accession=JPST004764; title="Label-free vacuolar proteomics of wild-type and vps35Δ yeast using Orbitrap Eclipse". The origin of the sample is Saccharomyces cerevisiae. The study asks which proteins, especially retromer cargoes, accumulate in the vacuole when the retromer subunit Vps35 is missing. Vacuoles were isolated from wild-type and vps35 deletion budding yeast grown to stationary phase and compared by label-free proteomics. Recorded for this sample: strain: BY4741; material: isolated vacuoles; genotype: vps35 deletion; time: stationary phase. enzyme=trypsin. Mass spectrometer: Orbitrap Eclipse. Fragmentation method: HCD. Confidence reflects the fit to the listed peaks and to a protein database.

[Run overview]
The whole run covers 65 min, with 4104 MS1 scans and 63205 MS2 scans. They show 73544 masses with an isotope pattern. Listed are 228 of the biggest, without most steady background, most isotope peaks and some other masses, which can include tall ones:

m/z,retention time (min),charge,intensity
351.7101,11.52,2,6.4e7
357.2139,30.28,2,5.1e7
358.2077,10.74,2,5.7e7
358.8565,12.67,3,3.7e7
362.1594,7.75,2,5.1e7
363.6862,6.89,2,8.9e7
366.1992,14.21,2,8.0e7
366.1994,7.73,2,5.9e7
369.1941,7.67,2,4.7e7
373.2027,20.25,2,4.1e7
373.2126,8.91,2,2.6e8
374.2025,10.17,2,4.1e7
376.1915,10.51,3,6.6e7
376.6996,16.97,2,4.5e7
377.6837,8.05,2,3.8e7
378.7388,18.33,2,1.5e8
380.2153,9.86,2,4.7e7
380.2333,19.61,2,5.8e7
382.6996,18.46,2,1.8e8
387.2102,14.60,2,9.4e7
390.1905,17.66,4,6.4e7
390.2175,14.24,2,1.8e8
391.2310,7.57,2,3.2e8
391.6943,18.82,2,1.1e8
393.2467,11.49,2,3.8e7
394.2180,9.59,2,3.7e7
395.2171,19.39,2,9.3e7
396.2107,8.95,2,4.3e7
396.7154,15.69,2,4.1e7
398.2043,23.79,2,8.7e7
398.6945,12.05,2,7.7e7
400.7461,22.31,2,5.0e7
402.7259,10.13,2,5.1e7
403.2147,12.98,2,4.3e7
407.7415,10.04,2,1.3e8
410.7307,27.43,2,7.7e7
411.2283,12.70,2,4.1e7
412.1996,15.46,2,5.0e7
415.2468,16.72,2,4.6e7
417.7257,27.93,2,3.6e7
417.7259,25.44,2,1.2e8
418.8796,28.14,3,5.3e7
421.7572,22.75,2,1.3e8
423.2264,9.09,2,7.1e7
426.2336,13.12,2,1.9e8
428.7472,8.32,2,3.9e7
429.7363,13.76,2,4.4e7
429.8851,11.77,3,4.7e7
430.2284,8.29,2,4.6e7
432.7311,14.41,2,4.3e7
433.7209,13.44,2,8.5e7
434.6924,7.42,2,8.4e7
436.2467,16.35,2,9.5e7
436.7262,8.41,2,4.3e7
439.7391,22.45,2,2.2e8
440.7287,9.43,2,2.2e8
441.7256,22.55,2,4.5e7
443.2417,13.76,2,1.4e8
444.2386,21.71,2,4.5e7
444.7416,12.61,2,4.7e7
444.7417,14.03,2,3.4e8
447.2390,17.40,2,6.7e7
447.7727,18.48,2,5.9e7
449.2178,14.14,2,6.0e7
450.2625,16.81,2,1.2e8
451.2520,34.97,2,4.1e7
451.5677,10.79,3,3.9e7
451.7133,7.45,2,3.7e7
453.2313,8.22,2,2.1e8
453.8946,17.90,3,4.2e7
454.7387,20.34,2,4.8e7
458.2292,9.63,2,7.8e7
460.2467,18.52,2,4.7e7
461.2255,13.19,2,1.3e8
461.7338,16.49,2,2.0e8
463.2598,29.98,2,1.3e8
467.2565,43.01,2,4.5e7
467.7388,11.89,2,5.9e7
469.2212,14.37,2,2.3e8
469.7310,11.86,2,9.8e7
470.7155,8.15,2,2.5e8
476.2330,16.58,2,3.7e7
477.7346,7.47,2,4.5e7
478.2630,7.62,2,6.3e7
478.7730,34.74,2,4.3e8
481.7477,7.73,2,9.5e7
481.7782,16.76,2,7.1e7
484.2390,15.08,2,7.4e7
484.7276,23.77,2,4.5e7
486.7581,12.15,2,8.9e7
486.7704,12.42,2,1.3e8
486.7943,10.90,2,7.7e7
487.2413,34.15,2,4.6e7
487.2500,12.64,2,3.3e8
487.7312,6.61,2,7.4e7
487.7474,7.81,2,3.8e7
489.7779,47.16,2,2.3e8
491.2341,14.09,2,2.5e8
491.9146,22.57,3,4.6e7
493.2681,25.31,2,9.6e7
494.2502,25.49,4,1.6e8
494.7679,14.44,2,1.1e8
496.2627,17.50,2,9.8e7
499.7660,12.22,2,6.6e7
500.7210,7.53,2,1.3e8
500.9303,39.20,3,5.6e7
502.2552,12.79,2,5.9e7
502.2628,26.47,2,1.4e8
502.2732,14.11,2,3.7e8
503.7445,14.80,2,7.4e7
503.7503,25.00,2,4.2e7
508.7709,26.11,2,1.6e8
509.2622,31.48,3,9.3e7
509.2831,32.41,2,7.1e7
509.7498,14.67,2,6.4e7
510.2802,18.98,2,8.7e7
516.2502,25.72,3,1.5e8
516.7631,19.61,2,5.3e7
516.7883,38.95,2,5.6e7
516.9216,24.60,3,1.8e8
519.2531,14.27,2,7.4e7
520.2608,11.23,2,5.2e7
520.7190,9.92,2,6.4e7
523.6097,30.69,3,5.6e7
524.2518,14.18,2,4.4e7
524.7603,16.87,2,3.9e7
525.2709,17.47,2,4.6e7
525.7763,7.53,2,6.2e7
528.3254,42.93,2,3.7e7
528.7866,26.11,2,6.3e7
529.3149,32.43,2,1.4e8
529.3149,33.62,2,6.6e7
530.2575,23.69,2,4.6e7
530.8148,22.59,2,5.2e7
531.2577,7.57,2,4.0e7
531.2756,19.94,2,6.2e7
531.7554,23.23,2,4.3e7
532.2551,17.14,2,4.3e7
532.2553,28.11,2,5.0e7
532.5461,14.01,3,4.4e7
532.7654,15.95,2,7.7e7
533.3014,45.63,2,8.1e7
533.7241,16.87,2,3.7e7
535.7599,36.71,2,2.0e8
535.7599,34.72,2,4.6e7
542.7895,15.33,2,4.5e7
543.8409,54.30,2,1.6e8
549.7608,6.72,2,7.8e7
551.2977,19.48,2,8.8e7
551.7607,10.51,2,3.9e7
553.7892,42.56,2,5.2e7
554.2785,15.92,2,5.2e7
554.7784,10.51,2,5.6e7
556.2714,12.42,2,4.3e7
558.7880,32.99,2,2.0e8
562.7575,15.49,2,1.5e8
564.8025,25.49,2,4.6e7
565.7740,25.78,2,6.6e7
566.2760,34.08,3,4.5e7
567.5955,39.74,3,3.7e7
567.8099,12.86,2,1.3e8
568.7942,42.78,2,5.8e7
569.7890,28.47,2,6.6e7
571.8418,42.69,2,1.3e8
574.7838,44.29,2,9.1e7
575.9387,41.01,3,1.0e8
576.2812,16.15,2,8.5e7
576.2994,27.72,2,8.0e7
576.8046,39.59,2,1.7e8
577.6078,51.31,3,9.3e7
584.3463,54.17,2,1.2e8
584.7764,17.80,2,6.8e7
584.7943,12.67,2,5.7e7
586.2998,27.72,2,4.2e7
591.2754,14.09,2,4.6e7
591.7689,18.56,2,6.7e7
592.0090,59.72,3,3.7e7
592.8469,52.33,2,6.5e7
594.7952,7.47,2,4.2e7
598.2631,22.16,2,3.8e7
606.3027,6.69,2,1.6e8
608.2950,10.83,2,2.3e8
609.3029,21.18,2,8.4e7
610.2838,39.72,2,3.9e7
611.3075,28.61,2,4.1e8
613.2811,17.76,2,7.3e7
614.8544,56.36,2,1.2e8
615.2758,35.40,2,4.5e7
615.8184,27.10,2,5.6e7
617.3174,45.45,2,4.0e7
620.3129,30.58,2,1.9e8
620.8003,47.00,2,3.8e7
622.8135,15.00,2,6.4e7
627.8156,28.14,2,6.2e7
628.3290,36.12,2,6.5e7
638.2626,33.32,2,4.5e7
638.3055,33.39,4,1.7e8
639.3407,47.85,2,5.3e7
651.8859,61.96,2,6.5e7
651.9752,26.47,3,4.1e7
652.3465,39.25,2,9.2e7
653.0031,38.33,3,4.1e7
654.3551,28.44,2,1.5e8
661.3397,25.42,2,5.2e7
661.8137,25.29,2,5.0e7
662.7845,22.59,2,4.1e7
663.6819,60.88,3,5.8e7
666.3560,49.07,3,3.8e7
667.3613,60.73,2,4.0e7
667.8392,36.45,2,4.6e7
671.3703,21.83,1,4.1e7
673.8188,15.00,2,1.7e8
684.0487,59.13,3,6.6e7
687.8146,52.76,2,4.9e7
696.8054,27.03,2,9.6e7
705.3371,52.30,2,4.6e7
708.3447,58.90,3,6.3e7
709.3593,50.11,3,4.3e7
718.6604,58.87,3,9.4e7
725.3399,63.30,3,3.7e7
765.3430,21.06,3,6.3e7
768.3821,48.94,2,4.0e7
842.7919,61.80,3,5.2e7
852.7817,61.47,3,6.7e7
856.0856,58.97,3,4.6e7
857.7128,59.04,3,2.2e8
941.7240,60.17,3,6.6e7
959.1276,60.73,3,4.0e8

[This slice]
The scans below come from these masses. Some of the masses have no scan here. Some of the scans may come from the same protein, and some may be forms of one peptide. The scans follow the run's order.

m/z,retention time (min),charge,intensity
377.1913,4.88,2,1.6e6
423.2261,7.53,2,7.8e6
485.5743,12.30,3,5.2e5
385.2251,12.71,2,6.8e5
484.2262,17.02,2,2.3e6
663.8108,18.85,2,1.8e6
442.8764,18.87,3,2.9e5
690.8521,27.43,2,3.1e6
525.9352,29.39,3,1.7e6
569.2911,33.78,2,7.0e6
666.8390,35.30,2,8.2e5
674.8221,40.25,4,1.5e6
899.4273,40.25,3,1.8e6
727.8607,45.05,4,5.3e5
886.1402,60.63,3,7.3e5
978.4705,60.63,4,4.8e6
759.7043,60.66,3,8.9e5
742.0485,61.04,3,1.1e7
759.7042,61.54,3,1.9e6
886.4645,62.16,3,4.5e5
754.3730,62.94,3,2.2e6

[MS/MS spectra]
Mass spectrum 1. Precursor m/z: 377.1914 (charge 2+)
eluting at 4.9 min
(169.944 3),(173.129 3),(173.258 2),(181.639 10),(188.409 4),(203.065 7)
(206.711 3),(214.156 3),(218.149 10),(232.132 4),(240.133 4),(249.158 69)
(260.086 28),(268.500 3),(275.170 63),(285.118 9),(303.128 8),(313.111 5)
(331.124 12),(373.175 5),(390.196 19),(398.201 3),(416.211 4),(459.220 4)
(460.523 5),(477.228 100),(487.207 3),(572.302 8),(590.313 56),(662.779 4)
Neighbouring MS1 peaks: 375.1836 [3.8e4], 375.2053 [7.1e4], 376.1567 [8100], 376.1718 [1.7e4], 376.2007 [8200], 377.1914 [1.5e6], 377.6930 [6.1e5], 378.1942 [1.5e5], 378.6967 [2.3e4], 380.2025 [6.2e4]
Proposed sequence: YLSDGAK [confident]
From: NADPH--cytochrome P450 reductase (NCP1, P16603)
Marked peaks: 218.149: y2; 275.170: y3; 390.196: y4; 477.228: y5; 590.313: y6; 459.220: y5-H2O; 572.302: y6-H2O; 249.158: a2; 203.065: internal-SD; 260.086: internal-SDG; 331.124: internal-SDGA

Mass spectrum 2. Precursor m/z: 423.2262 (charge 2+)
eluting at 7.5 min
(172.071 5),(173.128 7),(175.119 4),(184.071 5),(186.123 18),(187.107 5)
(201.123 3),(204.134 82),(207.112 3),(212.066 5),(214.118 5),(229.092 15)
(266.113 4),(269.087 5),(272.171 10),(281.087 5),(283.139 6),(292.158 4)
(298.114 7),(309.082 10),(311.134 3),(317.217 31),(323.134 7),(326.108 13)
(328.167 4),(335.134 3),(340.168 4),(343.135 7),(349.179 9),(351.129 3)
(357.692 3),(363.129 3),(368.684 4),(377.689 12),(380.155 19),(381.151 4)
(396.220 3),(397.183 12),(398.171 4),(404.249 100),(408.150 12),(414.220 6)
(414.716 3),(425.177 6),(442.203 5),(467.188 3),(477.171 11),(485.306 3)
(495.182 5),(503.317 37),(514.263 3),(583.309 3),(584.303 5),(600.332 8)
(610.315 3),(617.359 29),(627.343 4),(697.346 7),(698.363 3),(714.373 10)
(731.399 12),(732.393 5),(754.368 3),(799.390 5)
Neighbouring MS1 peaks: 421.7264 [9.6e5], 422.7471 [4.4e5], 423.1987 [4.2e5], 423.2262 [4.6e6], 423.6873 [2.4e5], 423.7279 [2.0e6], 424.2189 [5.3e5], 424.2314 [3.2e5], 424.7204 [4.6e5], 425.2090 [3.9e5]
Proposed sequence: GGNNVSLGK [confident]
From: NADPH--cytochrome P450 reductase (NCP1, P16603)
Marked peaks: 204.134: y2; 317.217: y3; 404.249: y4; 503.317: y5; 617.359: y6; 731.399: y7; 229.092: b3; 343.135: b4; 442.203: b5; 186.123: y2-H2O; 187.107: y2-NH3; 485.306: y5-H2O; 600.332: y6-NH3; 714.373: y7-NH3; 357.692: y7-NH3++; 212.066: b3-NH3; 326.108: b4-NH3; 425.177: b5-NH3; 414.220: precursor-H2O++; 414.716: precursor-NH3++; 172.071: internal-GN; 173.128: internal-SL-CO; 201.123: internal-SL; 214.118: internal-NV

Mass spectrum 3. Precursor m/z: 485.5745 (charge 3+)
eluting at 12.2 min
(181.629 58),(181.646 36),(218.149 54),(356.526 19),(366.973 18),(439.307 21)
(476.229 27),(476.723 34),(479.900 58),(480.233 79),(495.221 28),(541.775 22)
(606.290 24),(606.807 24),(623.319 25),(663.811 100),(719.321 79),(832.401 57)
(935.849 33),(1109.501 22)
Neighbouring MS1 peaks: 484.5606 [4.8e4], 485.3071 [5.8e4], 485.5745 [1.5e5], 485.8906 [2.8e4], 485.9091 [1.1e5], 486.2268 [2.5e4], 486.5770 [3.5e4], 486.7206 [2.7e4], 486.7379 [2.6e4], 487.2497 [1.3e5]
Proposed sequence: KDELHLDEQEAK [confident]
From: NADPH--cytochrome P450 reductase (NCP1, P16603)
Marked peaks: 218.149: y2; 719.321: y6; 832.401: y7; 541.775: y9++; 606.290: y10++; 663.811: y11++; 623.319: b5; 476.229: y8-H2O++; 476.723: y8-NH3++; 479.900: precursor-NH3+++; 495.221: internal-DELH; 480.233: precursor-NH3+++ M+1

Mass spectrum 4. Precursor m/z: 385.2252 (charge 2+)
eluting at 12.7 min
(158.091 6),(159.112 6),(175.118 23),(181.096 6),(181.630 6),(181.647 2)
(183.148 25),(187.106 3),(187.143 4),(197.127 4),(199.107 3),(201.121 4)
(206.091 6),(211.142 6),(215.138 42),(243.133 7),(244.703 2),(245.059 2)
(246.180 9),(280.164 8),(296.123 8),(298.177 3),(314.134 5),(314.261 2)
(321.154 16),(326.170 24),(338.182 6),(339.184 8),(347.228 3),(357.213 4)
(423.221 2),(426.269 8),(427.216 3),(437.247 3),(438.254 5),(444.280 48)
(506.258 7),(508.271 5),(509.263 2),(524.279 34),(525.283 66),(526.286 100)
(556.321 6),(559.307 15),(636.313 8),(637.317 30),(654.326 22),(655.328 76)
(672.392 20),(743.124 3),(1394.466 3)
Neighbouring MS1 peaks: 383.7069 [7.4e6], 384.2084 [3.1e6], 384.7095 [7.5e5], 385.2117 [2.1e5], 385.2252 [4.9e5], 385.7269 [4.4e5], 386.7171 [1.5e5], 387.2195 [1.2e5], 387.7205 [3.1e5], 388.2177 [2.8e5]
Proposed sequence: PLDPTVK [confident]
From: NADPH--cytochrome P450 reductase (NCP1, P16603)
Marked peaks: 246.180: y2; 347.228: y3; 444.280: y4; 559.307: y5; 672.392: y6; 211.142: b2; 326.170: b3; 423.221: b4; 426.269: y4-H2O; 506.258: b5-H2O; 183.148: a2; 298.177: a3; 296.123: internal-DPT-H2O; 314.134: internal-DPT; 427.216: internal-LDPT

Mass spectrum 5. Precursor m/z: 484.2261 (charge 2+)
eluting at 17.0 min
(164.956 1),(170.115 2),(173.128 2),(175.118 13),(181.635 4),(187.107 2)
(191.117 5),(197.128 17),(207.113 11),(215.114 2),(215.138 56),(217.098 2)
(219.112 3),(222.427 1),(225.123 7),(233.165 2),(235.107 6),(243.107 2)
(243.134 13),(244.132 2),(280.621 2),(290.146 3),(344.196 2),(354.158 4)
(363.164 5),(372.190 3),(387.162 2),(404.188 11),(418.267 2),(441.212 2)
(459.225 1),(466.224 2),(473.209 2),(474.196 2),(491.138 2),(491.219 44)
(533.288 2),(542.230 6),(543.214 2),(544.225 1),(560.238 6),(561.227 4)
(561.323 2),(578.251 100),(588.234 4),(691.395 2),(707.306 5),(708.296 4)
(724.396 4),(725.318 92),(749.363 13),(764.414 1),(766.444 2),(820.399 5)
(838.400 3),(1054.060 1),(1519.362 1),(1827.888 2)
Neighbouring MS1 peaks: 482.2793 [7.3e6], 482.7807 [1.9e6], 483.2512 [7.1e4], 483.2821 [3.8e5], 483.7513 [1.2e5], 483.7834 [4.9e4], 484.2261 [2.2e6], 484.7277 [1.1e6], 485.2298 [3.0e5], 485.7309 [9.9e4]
Proposed sequence: ELFSSNDR [confident]
From: NADPH--cytochrome P450 reductase (NCP1, P16603)
Marked peaks: 175.118: y1; 290.146: y2; 404.188: y3; 491.219: y4; 578.251: y5; 725.318: y6; 363.164: y6++; 838.400: y7; 243.134: b2; 387.162: y3-NH3; 473.209: y4-H2O; 474.196: y4-NH3; 560.238: y5-H2O; 561.227: y5-NH3; 280.621: y5-H2O++; 707.306: y6-H2O; 708.296: y6-NH3; 354.158: y6-H2O++; 820.399: y7-H2O; 225.123: b2-H2O; 372.190: b3-H2O; 459.225: b4-H2O; 215.138: a2; 207.113: internal-FS-CO; 217.098: internal-FS-H2O; 235.107: internal-FS

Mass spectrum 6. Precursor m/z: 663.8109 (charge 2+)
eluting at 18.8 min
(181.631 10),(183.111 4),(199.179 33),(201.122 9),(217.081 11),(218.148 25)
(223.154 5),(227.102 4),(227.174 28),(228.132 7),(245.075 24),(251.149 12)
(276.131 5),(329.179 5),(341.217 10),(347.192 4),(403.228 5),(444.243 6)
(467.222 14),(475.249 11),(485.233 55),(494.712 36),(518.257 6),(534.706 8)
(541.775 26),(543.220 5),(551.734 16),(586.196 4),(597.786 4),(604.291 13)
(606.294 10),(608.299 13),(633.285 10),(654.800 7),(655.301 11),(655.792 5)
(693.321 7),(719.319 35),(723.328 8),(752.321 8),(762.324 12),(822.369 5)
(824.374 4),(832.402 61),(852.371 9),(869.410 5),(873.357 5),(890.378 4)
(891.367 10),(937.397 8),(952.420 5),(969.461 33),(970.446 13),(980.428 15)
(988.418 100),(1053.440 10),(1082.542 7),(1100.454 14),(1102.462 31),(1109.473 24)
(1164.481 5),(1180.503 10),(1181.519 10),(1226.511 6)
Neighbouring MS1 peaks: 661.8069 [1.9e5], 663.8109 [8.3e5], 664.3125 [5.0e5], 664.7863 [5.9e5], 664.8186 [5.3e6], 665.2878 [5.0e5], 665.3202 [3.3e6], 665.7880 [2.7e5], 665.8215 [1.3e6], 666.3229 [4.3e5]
Relative to scan 3, the neutral mass is about 128.09 Da lighter. Recurring here: scan 3's y2, y6, y7, y9++ and y10++.
Proposed sequence: DELHLDEQEAK [confident]
From: NADPH--cytochrome P450 reductase (NCP1, P16603)
Marked peaks: 218.148: y2; 347.192: y3; 475.249: y4; 604.291: y5; 719.319: y6; 832.402: y7; 969.461: y8; 485.233: y8++; 1082.542: y9; 541.775: y9++; 606.294: y10++; 245.075: b2; 608.299: b5; 723.328: b6; 852.371: b7; 980.428: b8; 1109.473: b9; 1180.503: b10; 201.122: y2-NH3; 329.179: y3-H2O; 597.786: y10-NH3++; 217.081: a2; 824.374: a7; 654.800: precursor-H2O++; 655.301: precursor-NH3++; 223.154: internal-LH-CO; 251.149: internal-LH

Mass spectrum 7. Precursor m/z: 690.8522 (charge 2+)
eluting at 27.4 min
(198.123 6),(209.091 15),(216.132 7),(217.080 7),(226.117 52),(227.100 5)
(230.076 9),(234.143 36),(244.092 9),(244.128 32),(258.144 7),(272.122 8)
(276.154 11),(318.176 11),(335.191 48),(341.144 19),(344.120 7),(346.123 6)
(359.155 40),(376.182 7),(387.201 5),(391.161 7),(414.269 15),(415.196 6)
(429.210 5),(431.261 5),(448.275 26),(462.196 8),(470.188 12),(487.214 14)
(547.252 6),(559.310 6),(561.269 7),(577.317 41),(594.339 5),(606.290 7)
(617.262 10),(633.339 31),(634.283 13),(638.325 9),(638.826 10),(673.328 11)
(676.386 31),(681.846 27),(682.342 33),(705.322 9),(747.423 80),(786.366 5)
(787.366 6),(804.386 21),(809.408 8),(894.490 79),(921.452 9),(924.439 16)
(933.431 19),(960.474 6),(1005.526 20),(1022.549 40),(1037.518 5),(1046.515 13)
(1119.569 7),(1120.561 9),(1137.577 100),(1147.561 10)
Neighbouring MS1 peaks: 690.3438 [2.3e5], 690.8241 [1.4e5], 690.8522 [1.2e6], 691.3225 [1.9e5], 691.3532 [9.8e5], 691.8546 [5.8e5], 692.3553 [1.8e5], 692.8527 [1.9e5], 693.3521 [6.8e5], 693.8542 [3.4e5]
Proposed sequence: DKDQFAVEITSK [confident]
From: NADPH--cytochrome P450 reductase (NCP1, P16603)
Marked peaks: 234.143: y2; 335.191: y3; 448.275: y4; 577.317: y5; 676.386: y6; 747.423: y7; 894.490: y8; 1022.549: y9; 1137.577: y10; 633.339: y11++; 244.128: b2; 359.155: b3; 487.214: b4; 634.283: b5; 705.322: b6; 804.386: b7; 933.431: b8; 1046.515: b9; 1147.561: b10; 559.310: y5-H2O; 1005.526: y9-NH3; 1119.569: y10-H2O; 226.117: b2-H2O; 227.100: b2-NH3; 341.144: b3-H2O; 470.188: b4-NH3; 787.366: b7-NH3; 216.132: a2; 606.290: a5; 681.846: precursor-H2O++; 682.342: precursor-NH3++; 244.092: internal-DQ; 391.161: internal-DQF; 462.196: internal-DQFA

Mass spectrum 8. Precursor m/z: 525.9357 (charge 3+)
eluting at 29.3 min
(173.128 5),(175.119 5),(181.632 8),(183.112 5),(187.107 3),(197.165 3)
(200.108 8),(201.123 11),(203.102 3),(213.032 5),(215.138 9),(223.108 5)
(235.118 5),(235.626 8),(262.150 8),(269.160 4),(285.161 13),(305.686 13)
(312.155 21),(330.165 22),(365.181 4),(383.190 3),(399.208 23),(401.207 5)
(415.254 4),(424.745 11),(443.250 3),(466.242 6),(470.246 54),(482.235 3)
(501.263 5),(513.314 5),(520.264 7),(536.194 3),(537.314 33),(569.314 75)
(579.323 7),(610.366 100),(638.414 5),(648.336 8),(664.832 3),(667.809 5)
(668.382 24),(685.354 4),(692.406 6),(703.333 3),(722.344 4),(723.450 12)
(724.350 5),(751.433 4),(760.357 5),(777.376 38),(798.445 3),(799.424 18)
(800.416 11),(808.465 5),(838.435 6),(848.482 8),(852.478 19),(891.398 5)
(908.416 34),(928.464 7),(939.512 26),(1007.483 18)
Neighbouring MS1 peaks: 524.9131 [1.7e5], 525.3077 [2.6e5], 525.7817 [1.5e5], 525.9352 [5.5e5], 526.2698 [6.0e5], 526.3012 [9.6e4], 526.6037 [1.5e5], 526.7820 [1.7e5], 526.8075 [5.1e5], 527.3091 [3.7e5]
Proposed sequence: KLDGSFEMVVAHSR [confident]
From: NADPH--cytochrome P450 reductase (NCP1, P16603)
Marked peaks: 175.119: y1; 262.150: y2; 399.208: y3; 200.108: y3++; 470.246: y4; 235.626: y4++; 569.314: y5; 285.161: y5++; 668.382: y6; 799.424: y7; 928.464: y8; 667.809: y12++; 724.350: y13++; 501.263: b5; 648.336: b6; 777.376: b7; 908.416: b8; 1007.483: b9; 520.264: precursor-NH3+++
Further peaks fit a co-eluting peptide: ISELPPQIR (2+), giving 201.123: b2; 330.165: b3; 443.250: b4; 513.314: y4; 610.366: y5; 723.450: y6

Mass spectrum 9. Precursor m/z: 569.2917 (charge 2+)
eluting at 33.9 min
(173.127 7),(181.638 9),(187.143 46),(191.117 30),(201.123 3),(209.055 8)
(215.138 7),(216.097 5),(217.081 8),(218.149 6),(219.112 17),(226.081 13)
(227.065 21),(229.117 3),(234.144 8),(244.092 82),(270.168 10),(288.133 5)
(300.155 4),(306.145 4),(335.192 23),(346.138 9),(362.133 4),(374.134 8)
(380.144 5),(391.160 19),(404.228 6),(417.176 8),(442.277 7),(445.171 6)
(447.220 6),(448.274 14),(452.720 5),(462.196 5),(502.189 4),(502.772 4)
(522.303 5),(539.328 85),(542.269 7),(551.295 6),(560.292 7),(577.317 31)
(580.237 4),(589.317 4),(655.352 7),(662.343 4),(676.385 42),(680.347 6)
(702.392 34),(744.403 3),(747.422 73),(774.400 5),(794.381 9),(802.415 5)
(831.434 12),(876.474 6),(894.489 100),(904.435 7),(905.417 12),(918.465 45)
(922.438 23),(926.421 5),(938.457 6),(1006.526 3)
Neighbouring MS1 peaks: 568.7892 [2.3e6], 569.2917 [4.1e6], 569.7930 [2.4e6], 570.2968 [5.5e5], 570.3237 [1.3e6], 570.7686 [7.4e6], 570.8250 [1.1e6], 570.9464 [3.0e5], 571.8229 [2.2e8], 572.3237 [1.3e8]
Compared with scan 7, this peptide measures about 243.12 Da lighter. Recurring here: that scan's y2, y3, y4, y5, y6, y7 and y8. Moved by the same mass: scan 7's b4 to 244.092 (b2 here), b5 to 391.160 (b3 here), b6 to 462.196 (b4 here), b10 to 904.435 (b8 here).
Proposed sequence: DQFAVEITSK [confident]
From: NADPH--cytochrome P450 reductase (NCP1, P16603)
Marked peaks: 234.144: y2; 335.192: y3; 448.274: y4; 577.317: y5; 676.385: y6; 747.422: y7; 894.489: y8; 244.092: b2; 391.160: b3; 462.196: b4; 904.435: b8; 876.474: y8-H2O; 502.772: y9-H2O++; 226.081: b2-H2O; 227.065: b2-NH3; 374.134: b3-NH3; 445.171: b4-NH3; 216.097: a2; 187.143: internal-IT-CO; 191.117: internal-FA-CO; 201.123: internal-VE-CO; 215.138: internal-IT; 219.112: internal-FA; 229.117: internal-VE; 300.155: internal-AVE; 447.220: internal-FAVE

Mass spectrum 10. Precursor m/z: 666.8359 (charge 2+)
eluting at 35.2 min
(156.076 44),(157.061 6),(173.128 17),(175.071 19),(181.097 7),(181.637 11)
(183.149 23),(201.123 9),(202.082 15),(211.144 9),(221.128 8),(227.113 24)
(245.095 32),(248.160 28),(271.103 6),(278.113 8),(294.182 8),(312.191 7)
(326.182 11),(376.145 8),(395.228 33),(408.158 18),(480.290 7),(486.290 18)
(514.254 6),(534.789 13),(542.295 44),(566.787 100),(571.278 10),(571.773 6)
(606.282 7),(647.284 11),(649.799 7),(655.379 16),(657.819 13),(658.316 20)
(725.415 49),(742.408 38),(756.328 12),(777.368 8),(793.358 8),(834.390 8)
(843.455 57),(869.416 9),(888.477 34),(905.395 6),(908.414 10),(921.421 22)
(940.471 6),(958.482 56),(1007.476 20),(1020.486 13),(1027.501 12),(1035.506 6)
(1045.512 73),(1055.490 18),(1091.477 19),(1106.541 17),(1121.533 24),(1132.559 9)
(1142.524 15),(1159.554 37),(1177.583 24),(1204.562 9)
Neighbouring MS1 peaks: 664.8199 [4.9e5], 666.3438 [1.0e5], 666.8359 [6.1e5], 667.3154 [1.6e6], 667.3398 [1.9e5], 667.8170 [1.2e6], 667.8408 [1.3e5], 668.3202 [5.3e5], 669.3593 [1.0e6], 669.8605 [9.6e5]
Relative to scan 8, this peptide measures about 243.13 Da lighter. Recurring here: that scan's b7, b8 and b9. Shifted by that mass: scan 8's y3 to 156.076 (y1 here), y4 to 227.113 (y2 here), y5 to 326.182 (y3 here).
Proposed sequence: KLDGSFEMVVAH [confident]
From: NADPH--cytochrome P450 reductase (NCP1, P16603)
Marked peaks: 156.076: y1; 227.113: y2; 326.182: y3; 1091.477: y10; 1204.562: y11; 777.368: b7; 908.414: b8; 1007.476: b9; 1106.541: b10; 1177.583: b11; 657.819: precursor-H2O++; 658.316: precursor-NH3++

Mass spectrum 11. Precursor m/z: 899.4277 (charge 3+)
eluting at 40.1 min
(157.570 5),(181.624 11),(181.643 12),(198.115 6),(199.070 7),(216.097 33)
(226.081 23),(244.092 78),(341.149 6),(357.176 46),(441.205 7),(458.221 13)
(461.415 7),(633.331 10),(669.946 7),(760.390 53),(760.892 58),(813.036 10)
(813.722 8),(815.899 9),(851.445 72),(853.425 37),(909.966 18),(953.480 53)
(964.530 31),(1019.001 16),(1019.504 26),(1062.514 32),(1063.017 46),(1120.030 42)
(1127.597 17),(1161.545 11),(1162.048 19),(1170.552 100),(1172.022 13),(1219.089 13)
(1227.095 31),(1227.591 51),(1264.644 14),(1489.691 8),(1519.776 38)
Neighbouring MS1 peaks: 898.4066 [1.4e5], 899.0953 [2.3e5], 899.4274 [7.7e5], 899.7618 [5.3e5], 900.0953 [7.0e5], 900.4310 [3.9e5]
Proposed sequence: NEITDSMSLGEPSAHYLPSHQLNR [confident]
From: NADPH--cytochrome P450 reductase (NCP1, P16603)
Marked peaks: 851.445: y7; 964.530: y8; 1127.597: y9; 1264.644: y10; 1519.776: y13; 760.390: y13++; 853.425: y15++; 909.966: y16++; 953.480: y17++; 1019.001: y18++; 1062.514: y19++; 1120.030: y20++; 1170.552: y21++; 1227.095: y22++; 244.092: b2; 357.176: b3; 458.221: b4; 815.899: y14-H2O++; 1161.545: y21-H2O++; 1162.048: y21-NH3++; 226.081: b2-H2O; 216.097: a2; 760.892: y13++ M+1; 1019.504: y18++ M+1; 1063.017: y19++ M+1; 1227.591: y22++ M+1

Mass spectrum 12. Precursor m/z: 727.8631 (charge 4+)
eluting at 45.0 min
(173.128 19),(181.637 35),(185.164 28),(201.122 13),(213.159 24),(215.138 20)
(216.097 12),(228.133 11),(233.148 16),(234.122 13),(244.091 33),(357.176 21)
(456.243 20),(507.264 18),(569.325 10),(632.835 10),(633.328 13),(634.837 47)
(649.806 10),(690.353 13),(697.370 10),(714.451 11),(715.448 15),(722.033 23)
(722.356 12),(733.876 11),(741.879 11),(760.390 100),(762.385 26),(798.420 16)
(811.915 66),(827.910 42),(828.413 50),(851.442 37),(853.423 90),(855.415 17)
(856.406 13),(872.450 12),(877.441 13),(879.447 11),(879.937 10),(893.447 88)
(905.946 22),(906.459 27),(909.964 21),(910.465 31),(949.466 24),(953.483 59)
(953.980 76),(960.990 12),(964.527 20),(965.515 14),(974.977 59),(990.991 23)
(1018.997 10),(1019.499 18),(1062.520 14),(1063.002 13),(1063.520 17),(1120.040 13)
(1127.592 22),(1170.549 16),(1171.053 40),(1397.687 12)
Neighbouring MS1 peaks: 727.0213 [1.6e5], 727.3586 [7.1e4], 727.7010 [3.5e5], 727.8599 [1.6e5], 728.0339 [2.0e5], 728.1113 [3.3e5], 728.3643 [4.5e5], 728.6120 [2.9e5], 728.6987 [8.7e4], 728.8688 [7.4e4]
Relative to scan 11, the neutral mass is about 212.16 Da heavier. Shared peaks include that scan's y13++, y15++, y16++, y17++, y18++, y19++, y20++ and y21++. Shifted by that mass: that scan's b2 to 456.243 (b4 here), b3 to 569.325 (b5 here).
Proposed sequence: VLNEITDSMSLGEPSAHYLPSHQLNR [confident]
From: NADPH--cytochrome P450 reductase (NCP1, P16603)
Marked peaks: 851.442: y7; 964.527: y8; 1127.592: y9; 632.835: y10++; 760.390: y13++; 507.264: y13+++; 853.423: y15++; 909.964: y16++; 953.483: y17++; 1018.997: y18++; 1062.520: y19++; 1120.040: y20++; 1170.549: y21++; 213.159: b2; 456.243: b4; 569.325: b5; 872.450: b8; 855.415: b8-NH3; 185.164: a2; 357.176: internal-LNE; 910.465: y16++ M+1; 953.980: y17++ M+1; 1019.499: y18++ M+1; 1171.053: y21++ M+1

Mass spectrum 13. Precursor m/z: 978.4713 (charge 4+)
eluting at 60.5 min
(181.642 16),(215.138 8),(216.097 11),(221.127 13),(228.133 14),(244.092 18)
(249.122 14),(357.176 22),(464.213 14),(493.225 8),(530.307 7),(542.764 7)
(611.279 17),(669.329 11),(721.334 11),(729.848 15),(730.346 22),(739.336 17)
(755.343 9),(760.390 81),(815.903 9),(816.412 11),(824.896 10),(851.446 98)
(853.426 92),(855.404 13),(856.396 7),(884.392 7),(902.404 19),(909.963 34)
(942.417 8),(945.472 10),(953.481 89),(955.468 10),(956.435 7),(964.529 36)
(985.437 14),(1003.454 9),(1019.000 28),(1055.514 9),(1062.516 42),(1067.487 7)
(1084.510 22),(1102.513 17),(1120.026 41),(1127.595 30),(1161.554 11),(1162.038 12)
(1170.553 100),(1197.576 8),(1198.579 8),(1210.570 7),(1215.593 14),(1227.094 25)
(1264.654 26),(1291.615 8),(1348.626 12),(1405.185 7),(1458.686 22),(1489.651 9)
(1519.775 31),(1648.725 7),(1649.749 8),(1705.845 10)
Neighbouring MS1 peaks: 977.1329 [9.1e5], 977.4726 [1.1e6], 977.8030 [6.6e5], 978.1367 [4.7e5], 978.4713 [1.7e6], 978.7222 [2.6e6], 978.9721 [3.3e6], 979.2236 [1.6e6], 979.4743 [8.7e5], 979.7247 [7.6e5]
Against scan 12, this peptide measures about 1002.43 Da heavier. The peaks in common include scan 12's y13++, y15++, y16++, y17++, y18++, y19++, y20++ and y21++. Shifted by that mass: scan 12's b2 to 1215.593 (b10 here), b4 to 1458.686 (b12 here).
Proposed sequence: FTSQFQYTVLNEITDSMSLGEPSAHYLPSHQLNR [confident]
From: NADPH--cytochrome P450 reductase (NCP1, P16603)
Marked peaks: 530.307: y4; 851.446: y7; 964.529: y8; 1127.595: y9; 1264.654: y10; 1519.775: y13; 760.390: y13++; 1705.845: y15; 853.426: y15++; 909.963: y16++; 953.481: y17++; 1019.000: y18++; 1062.516: y19++; 1120.026: y20++; 1170.553: y21++; 1227.094: y22++; 1291.615: y23++; 1348.626: y24++; 1405.185: y25++; 249.122: b2; 464.213: b4; 611.279: b5; 739.336: b6; 902.404: b7; 1003.454: b8; 1102.513: b9; 1215.593: b10; 1458.686: b12; 815.903: y14-H2O++; 1161.554: y21-H2O++; 1162.038: y21-NH3++; 721.334: b6-H2O; 884.392: b7-H2O; 985.437: b8-H2O; 1084.510: b9-H2O; 1198.579: b10-NH3; 221.127: a2; 215.138: internal-IT; 216.097: internal-SQ; 228.133: internal-LN; 244.092: internal-NE; 357.176: internal-LNE; 669.329: internal-PSAHYL; 816.412: y14-H2O++ M+1

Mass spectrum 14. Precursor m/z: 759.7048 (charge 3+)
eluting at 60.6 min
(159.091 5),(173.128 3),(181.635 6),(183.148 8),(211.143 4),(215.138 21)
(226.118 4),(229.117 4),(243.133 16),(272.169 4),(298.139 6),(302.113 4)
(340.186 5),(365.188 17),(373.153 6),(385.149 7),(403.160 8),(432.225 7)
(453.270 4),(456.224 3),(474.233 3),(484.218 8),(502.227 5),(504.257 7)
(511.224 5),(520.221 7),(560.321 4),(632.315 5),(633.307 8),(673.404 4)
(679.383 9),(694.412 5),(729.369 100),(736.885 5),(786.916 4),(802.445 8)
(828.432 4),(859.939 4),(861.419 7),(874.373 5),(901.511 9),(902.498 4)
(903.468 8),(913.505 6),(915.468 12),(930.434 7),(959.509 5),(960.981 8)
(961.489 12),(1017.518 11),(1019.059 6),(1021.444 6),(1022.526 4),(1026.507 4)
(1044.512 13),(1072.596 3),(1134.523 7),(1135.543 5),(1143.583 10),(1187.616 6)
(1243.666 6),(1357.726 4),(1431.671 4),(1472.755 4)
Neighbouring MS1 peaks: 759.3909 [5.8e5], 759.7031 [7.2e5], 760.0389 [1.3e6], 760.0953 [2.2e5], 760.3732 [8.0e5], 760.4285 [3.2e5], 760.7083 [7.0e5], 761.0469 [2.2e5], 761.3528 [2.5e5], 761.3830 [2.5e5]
Proposed sequence: WDTVPM[Oxidation]QFLVESVPQMTPR [confident]
From: NADPH--cytochrome P450 reductase (NCP1, P16603)
Marked peaks: 272.169: y2; 504.257: y4; 632.315: y5; 729.369: y6; 365.188: y6++; 828.432: y7; 915.468: y8; 1044.512: y9; 1143.583: y10; 302.113: b2; 403.160: b3; 502.227: b4; 874.373: b7; 1021.444: b8; 1134.523: b9; 1026.507: y9-H2O; 385.149: b3-H2O; 484.218: b4-H2O; 474.233: a4; 226.118: internal-PQ; 229.117: internal-VE; 373.153: internal-PM[Oxidation]Q; 456.224: internal-VPQM; 520.221: internal-PM[Oxidation]QF; 633.307: internal-PM[Oxidation]QFL; 159.091: immonium W

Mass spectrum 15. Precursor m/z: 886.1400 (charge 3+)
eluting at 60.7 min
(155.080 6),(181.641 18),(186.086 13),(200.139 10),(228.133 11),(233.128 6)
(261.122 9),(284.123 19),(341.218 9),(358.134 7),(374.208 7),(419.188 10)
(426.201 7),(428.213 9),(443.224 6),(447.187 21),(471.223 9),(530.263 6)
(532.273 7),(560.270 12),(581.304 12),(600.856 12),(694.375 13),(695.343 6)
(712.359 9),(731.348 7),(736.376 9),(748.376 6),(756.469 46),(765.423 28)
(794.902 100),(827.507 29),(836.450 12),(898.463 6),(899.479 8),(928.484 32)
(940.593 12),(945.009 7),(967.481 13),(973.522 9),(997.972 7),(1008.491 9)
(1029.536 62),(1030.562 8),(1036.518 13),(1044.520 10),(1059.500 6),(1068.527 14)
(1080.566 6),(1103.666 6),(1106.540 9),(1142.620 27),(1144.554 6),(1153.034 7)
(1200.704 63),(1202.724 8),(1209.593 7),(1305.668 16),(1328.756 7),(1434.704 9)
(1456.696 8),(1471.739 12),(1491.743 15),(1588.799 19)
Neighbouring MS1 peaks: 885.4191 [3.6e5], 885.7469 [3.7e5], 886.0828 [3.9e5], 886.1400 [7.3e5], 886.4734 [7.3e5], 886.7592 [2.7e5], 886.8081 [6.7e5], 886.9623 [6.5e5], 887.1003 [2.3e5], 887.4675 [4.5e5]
Proposed sequence: NADGIQLGPFDLSQPYIAPIVK[Carbamidomethyl]SR [unlikely]
From: NADPH--cytochrome P450 reductase (NCP1, P16603), if the peptide is right
Marked peaks: 756.469: y6; 827.507: y7; 940.593: y8; 1200.704: y10; 600.856: y10++; 1328.756: y11; 186.086: b2; 358.134: b4; 712.359: b7; 1456.696: b14; 374.208: internal-PYI; 560.270: internal-PFDLS

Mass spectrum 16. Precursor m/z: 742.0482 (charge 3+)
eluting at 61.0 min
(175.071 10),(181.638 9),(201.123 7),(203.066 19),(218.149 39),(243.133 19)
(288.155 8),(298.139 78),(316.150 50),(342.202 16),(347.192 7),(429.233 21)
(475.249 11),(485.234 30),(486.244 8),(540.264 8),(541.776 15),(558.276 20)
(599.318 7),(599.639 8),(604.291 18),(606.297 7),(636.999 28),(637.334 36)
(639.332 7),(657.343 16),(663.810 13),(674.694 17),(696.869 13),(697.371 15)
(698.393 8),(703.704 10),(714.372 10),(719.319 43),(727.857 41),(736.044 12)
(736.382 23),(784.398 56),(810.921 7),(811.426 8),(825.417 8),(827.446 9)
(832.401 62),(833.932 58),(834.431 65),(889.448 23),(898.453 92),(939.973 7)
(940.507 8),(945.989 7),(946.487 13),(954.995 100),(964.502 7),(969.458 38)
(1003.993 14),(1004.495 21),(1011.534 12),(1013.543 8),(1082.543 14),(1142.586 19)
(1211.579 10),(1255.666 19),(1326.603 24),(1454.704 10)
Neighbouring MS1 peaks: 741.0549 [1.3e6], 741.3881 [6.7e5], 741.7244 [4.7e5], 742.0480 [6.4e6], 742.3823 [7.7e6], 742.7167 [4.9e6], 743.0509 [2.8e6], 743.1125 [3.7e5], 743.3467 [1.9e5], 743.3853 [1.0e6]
Relative to scan 3, the neutral mass is about 769.42 Da heavier. Shared peaks include that scan's y2, y6, y7, y9++, y10++ and y11++.
Proposed sequence: DSILEVLKDELHLDEQEAK [confident]
From: NADPH--cytochrome P450 reductase (NCP1, P16603)
Marked peaks: 218.149: y2; 347.192: y3; 475.249: y4; 604.291: y5; 719.319: y6; 832.401: y7; 969.458: y8; 485.234: y8++; 1082.543: y9; 541.776: y9++; 1211.579: y10; 606.297: y10++; 1326.603: y11; 663.810: y11++; 1454.704: y12; 727.857: y12++; 784.398: y13++; 833.932: y14++; 898.453: y15++; 954.995: y16++; 636.999: y16+++; 1011.534: y17++; 674.694: y17+++; 703.704: y18+++; 203.066: b2; 316.150: b3; 429.233: b4; 558.276: b5; 657.343: b6; 1013.543: b9; 1142.586: b10; 1255.666: b11; 696.869: b12++; 810.921: b14++; 1003.993: b17++; 201.123: y2-NH3; 825.417: y14-NH3++; 889.448: y15-H2O++; 945.989: y16-H2O++; 946.487: y16-NH3++; 298.139: b3-H2O; 540.264: b5-H2O; 639.332: b6-H2O; 175.071: a2; 288.155: a3; 736.044: precursor-H2O+++; 243.133: internal-LE; 342.202: internal-LEV; 637.334: y16+++ M+1; 697.371: b12++ M+1; 736.382: precursor-H2O+++ M+1; 811.426: b14++ M+1; 834.431: y14++ M+1; 1004.495: b17++ M+1

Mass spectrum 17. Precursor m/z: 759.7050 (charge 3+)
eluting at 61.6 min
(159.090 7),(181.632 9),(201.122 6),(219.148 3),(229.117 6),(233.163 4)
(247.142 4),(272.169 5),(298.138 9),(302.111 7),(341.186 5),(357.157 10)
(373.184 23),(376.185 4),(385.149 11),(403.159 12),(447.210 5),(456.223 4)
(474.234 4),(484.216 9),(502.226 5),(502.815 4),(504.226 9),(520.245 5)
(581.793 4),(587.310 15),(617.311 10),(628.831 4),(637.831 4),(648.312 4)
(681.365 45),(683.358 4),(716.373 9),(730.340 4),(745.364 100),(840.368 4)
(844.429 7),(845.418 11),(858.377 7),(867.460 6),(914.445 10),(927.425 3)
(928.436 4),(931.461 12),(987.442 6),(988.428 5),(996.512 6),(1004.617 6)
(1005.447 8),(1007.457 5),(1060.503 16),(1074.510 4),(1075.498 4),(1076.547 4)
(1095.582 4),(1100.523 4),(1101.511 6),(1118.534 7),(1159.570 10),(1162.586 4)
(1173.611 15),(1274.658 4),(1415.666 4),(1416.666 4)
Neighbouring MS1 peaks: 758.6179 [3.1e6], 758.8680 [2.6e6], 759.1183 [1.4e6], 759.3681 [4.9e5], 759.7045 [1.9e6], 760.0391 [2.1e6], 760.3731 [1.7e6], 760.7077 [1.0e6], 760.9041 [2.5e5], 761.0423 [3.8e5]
The same precursor as scan 14. A modification may sit on another residue here, which would move the fragments between the two sites. The peaks in common include scan 14's b2, b3, b4 and y2.
Proposed sequence: WDTVPMQFLVESVPQM[Oxidation]TPR [confident]
From: NADPH--cytochrome P450 reductase (NCP1, P16603)
Marked peaks: 272.169: y2; 648.312: y5; 745.364: y6; 373.184: y6++; 844.429: y7; 931.461: y8; 1060.503: y9; 1159.570: y10; 302.111: b2; 403.159: b3; 502.226: b4; 858.377: b7; 1005.447: b8; 1118.534: b9; 681.365: y6-CH4SO; 341.186: y6-CH4SO++; 867.460: y8-CH4SO; 385.149: b3-H2O; 484.216: b4-H2O; 840.368: b7-H2O; 987.442: b8-H2O; 1100.523: b9-H2O; 1415.666: b12-H2O; 474.234: a4; 201.122: internal-TV; 229.117: internal-VE; 357.157: internal-PMQ; 456.223: internal-VPMQ; 504.226: internal-PMQF; 617.311: internal-PMQFL; 716.373: internal-PMQFLV; 159.090: immonium W; 1416.666: b12-H2O M+1

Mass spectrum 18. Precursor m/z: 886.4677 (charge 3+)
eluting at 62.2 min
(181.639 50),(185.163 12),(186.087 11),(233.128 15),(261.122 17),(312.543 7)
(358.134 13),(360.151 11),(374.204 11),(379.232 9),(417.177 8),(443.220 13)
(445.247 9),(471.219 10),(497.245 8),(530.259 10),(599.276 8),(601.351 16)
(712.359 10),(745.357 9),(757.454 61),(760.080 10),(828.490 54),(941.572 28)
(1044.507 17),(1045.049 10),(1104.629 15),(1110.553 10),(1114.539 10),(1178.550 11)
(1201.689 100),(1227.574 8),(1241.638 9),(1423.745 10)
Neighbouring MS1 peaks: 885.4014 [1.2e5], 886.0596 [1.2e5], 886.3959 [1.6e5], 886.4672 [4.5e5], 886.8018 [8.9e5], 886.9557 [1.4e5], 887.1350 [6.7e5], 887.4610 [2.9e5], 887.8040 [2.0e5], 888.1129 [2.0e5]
Proposed sequence: NADGIQLGPFDLSQPYIAPIVK[Carboxymethyl]SR [unlikely]
From: NADPH--cytochrome P450 reductase (NCP1, P16603), if the peptide is right
Marked peaks: 757.454: y6; 379.232: y6++; 828.490: y7; 941.572: y8; 1104.629: y9; 1201.689: y10; 601.351: y10++; 186.087: b2; 358.134: b4; 471.219: b5; 599.276: b6; 712.359: b7; 443.220: a5; 233.128: internal-PY-CO; 261.122: internal-PY; 360.151: internal-PFD; 374.204: internal-PYI; 417.177: internal-GPFD

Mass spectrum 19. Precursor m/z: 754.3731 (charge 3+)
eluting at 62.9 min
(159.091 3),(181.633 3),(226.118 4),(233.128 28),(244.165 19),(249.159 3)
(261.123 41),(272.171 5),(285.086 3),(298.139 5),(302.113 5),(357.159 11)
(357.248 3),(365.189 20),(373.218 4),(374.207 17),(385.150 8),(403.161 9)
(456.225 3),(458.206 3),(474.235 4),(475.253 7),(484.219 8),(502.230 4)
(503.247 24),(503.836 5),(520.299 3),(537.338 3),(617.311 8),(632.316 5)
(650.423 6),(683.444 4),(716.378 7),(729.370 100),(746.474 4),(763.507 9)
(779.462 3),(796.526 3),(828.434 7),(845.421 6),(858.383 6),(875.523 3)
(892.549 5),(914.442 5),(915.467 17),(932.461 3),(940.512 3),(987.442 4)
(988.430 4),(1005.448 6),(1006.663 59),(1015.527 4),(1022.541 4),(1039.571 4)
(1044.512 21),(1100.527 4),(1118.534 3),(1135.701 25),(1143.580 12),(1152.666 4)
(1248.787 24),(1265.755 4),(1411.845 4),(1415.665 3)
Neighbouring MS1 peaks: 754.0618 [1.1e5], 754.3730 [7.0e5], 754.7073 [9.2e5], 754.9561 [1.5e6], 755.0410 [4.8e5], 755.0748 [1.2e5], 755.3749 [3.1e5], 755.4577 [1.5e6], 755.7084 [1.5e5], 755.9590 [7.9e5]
Relative to scan 14, the neutral mass is about 16.00 Da lighter. Recurring here: that scan's y2, y5, y6, y6++, y7, y8, y9 and y10. Shifted by that mass: that scan's b7 to 858.383, b8 to 1005.448, b9 to 1118.534.
Proposed sequence: WDTVPMQFLVESVPQMTPR [confident]
From: NADPH--cytochrome P450 reductase (NCP1, P16603)
Marked peaks: 272.171: y2; 373.218: y3; 632.316: y5; 729.370: y6; 365.189: y6++; 828.434: y7; 915.467: y8; 1044.512: y9; 1143.580: y10; 302.113: b2; 403.161: b3; 502.230: b4; 858.383: b7; 1005.448: b8; 1118.534: b9; 385.150: b3-H2O; 484.219: b4-H2O; 987.442: b8-H2O; 988.430: b8-NH3; 1100.527: b9-H2O; 1415.665: b12-H2O; 474.235: a4; 357.159: internal-PMQ; 456.225: internal-VPMQ; 458.206: internal-PQMT; 617.311: internal-PMQFL; 716.378: internal-PMQFLV; 159.091: immonium W

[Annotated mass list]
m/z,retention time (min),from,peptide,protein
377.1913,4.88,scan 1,YLSDGAK,NCP1
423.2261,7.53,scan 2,GGNNVSLGK,NCP1
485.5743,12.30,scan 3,KDELHLDEQEAK,NCP1
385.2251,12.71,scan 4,PLDPTVK,NCP1
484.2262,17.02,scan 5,ELFSSNDR,NCP1
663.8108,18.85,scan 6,DELHLDEQEAK,NCP1
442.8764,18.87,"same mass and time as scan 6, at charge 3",DELHLDEQEAK,NCP1
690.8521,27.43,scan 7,DKDQFAVEITSK,NCP1
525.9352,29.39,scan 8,KLDGSFEMVVAHSR,NCP1
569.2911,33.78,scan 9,DQFAVEITSK,NCP1
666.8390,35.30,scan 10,KLDGSFEMVVAH,NCP1
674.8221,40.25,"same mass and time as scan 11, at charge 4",NEITDSMSLGEPSAHYLPSHQLNR,NCP1
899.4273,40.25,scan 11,NEITDSMSLGEPSAHYLPSHQLNR,NCP1
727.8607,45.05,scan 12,VLNEITDSMSLGEPSAHYLPSHQLNR,NCP1
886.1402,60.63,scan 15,NADGIQLGPFDLSQPYIAPIVK[Carbamidomethyl]SR (only a guess),"NCP1, if the peptide is right"
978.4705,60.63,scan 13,FTSQFQYTVLNEITDSMSLGEPSAHYLPSHQLNR,NCP1
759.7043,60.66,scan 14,WDTVPM[Oxidation]QFLVESVPQMTPR,NCP1
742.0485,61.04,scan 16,DSILEVLKDELHLDEQEAK,NCP1
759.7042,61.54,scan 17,WDTVPMQFLVESVPQM[Oxidation]TPR,NCP1
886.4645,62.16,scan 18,NADGIQLGPFDLSQPYIAPIVK[Carboxymethyl]SR (only a guess),"NCP1, if the peptide is right"
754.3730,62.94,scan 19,WDTVPMQFLVESVPQMTPR,NCP1

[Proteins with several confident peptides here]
- Scans 1, 2, 3, 4, 5, 6, 7, 8, 9, 10, 11, 12, 13, 14, 16, 17 and 19: 15 peptides of NADPH--cytochrome P450 reductase (NCP1, P16603). These scans cover residues 201-253, 278-285, 337-343, 393-404, 414-439, 565-573 and 598-611 of its 691 residues. Scans 15 and 18 may belong here too.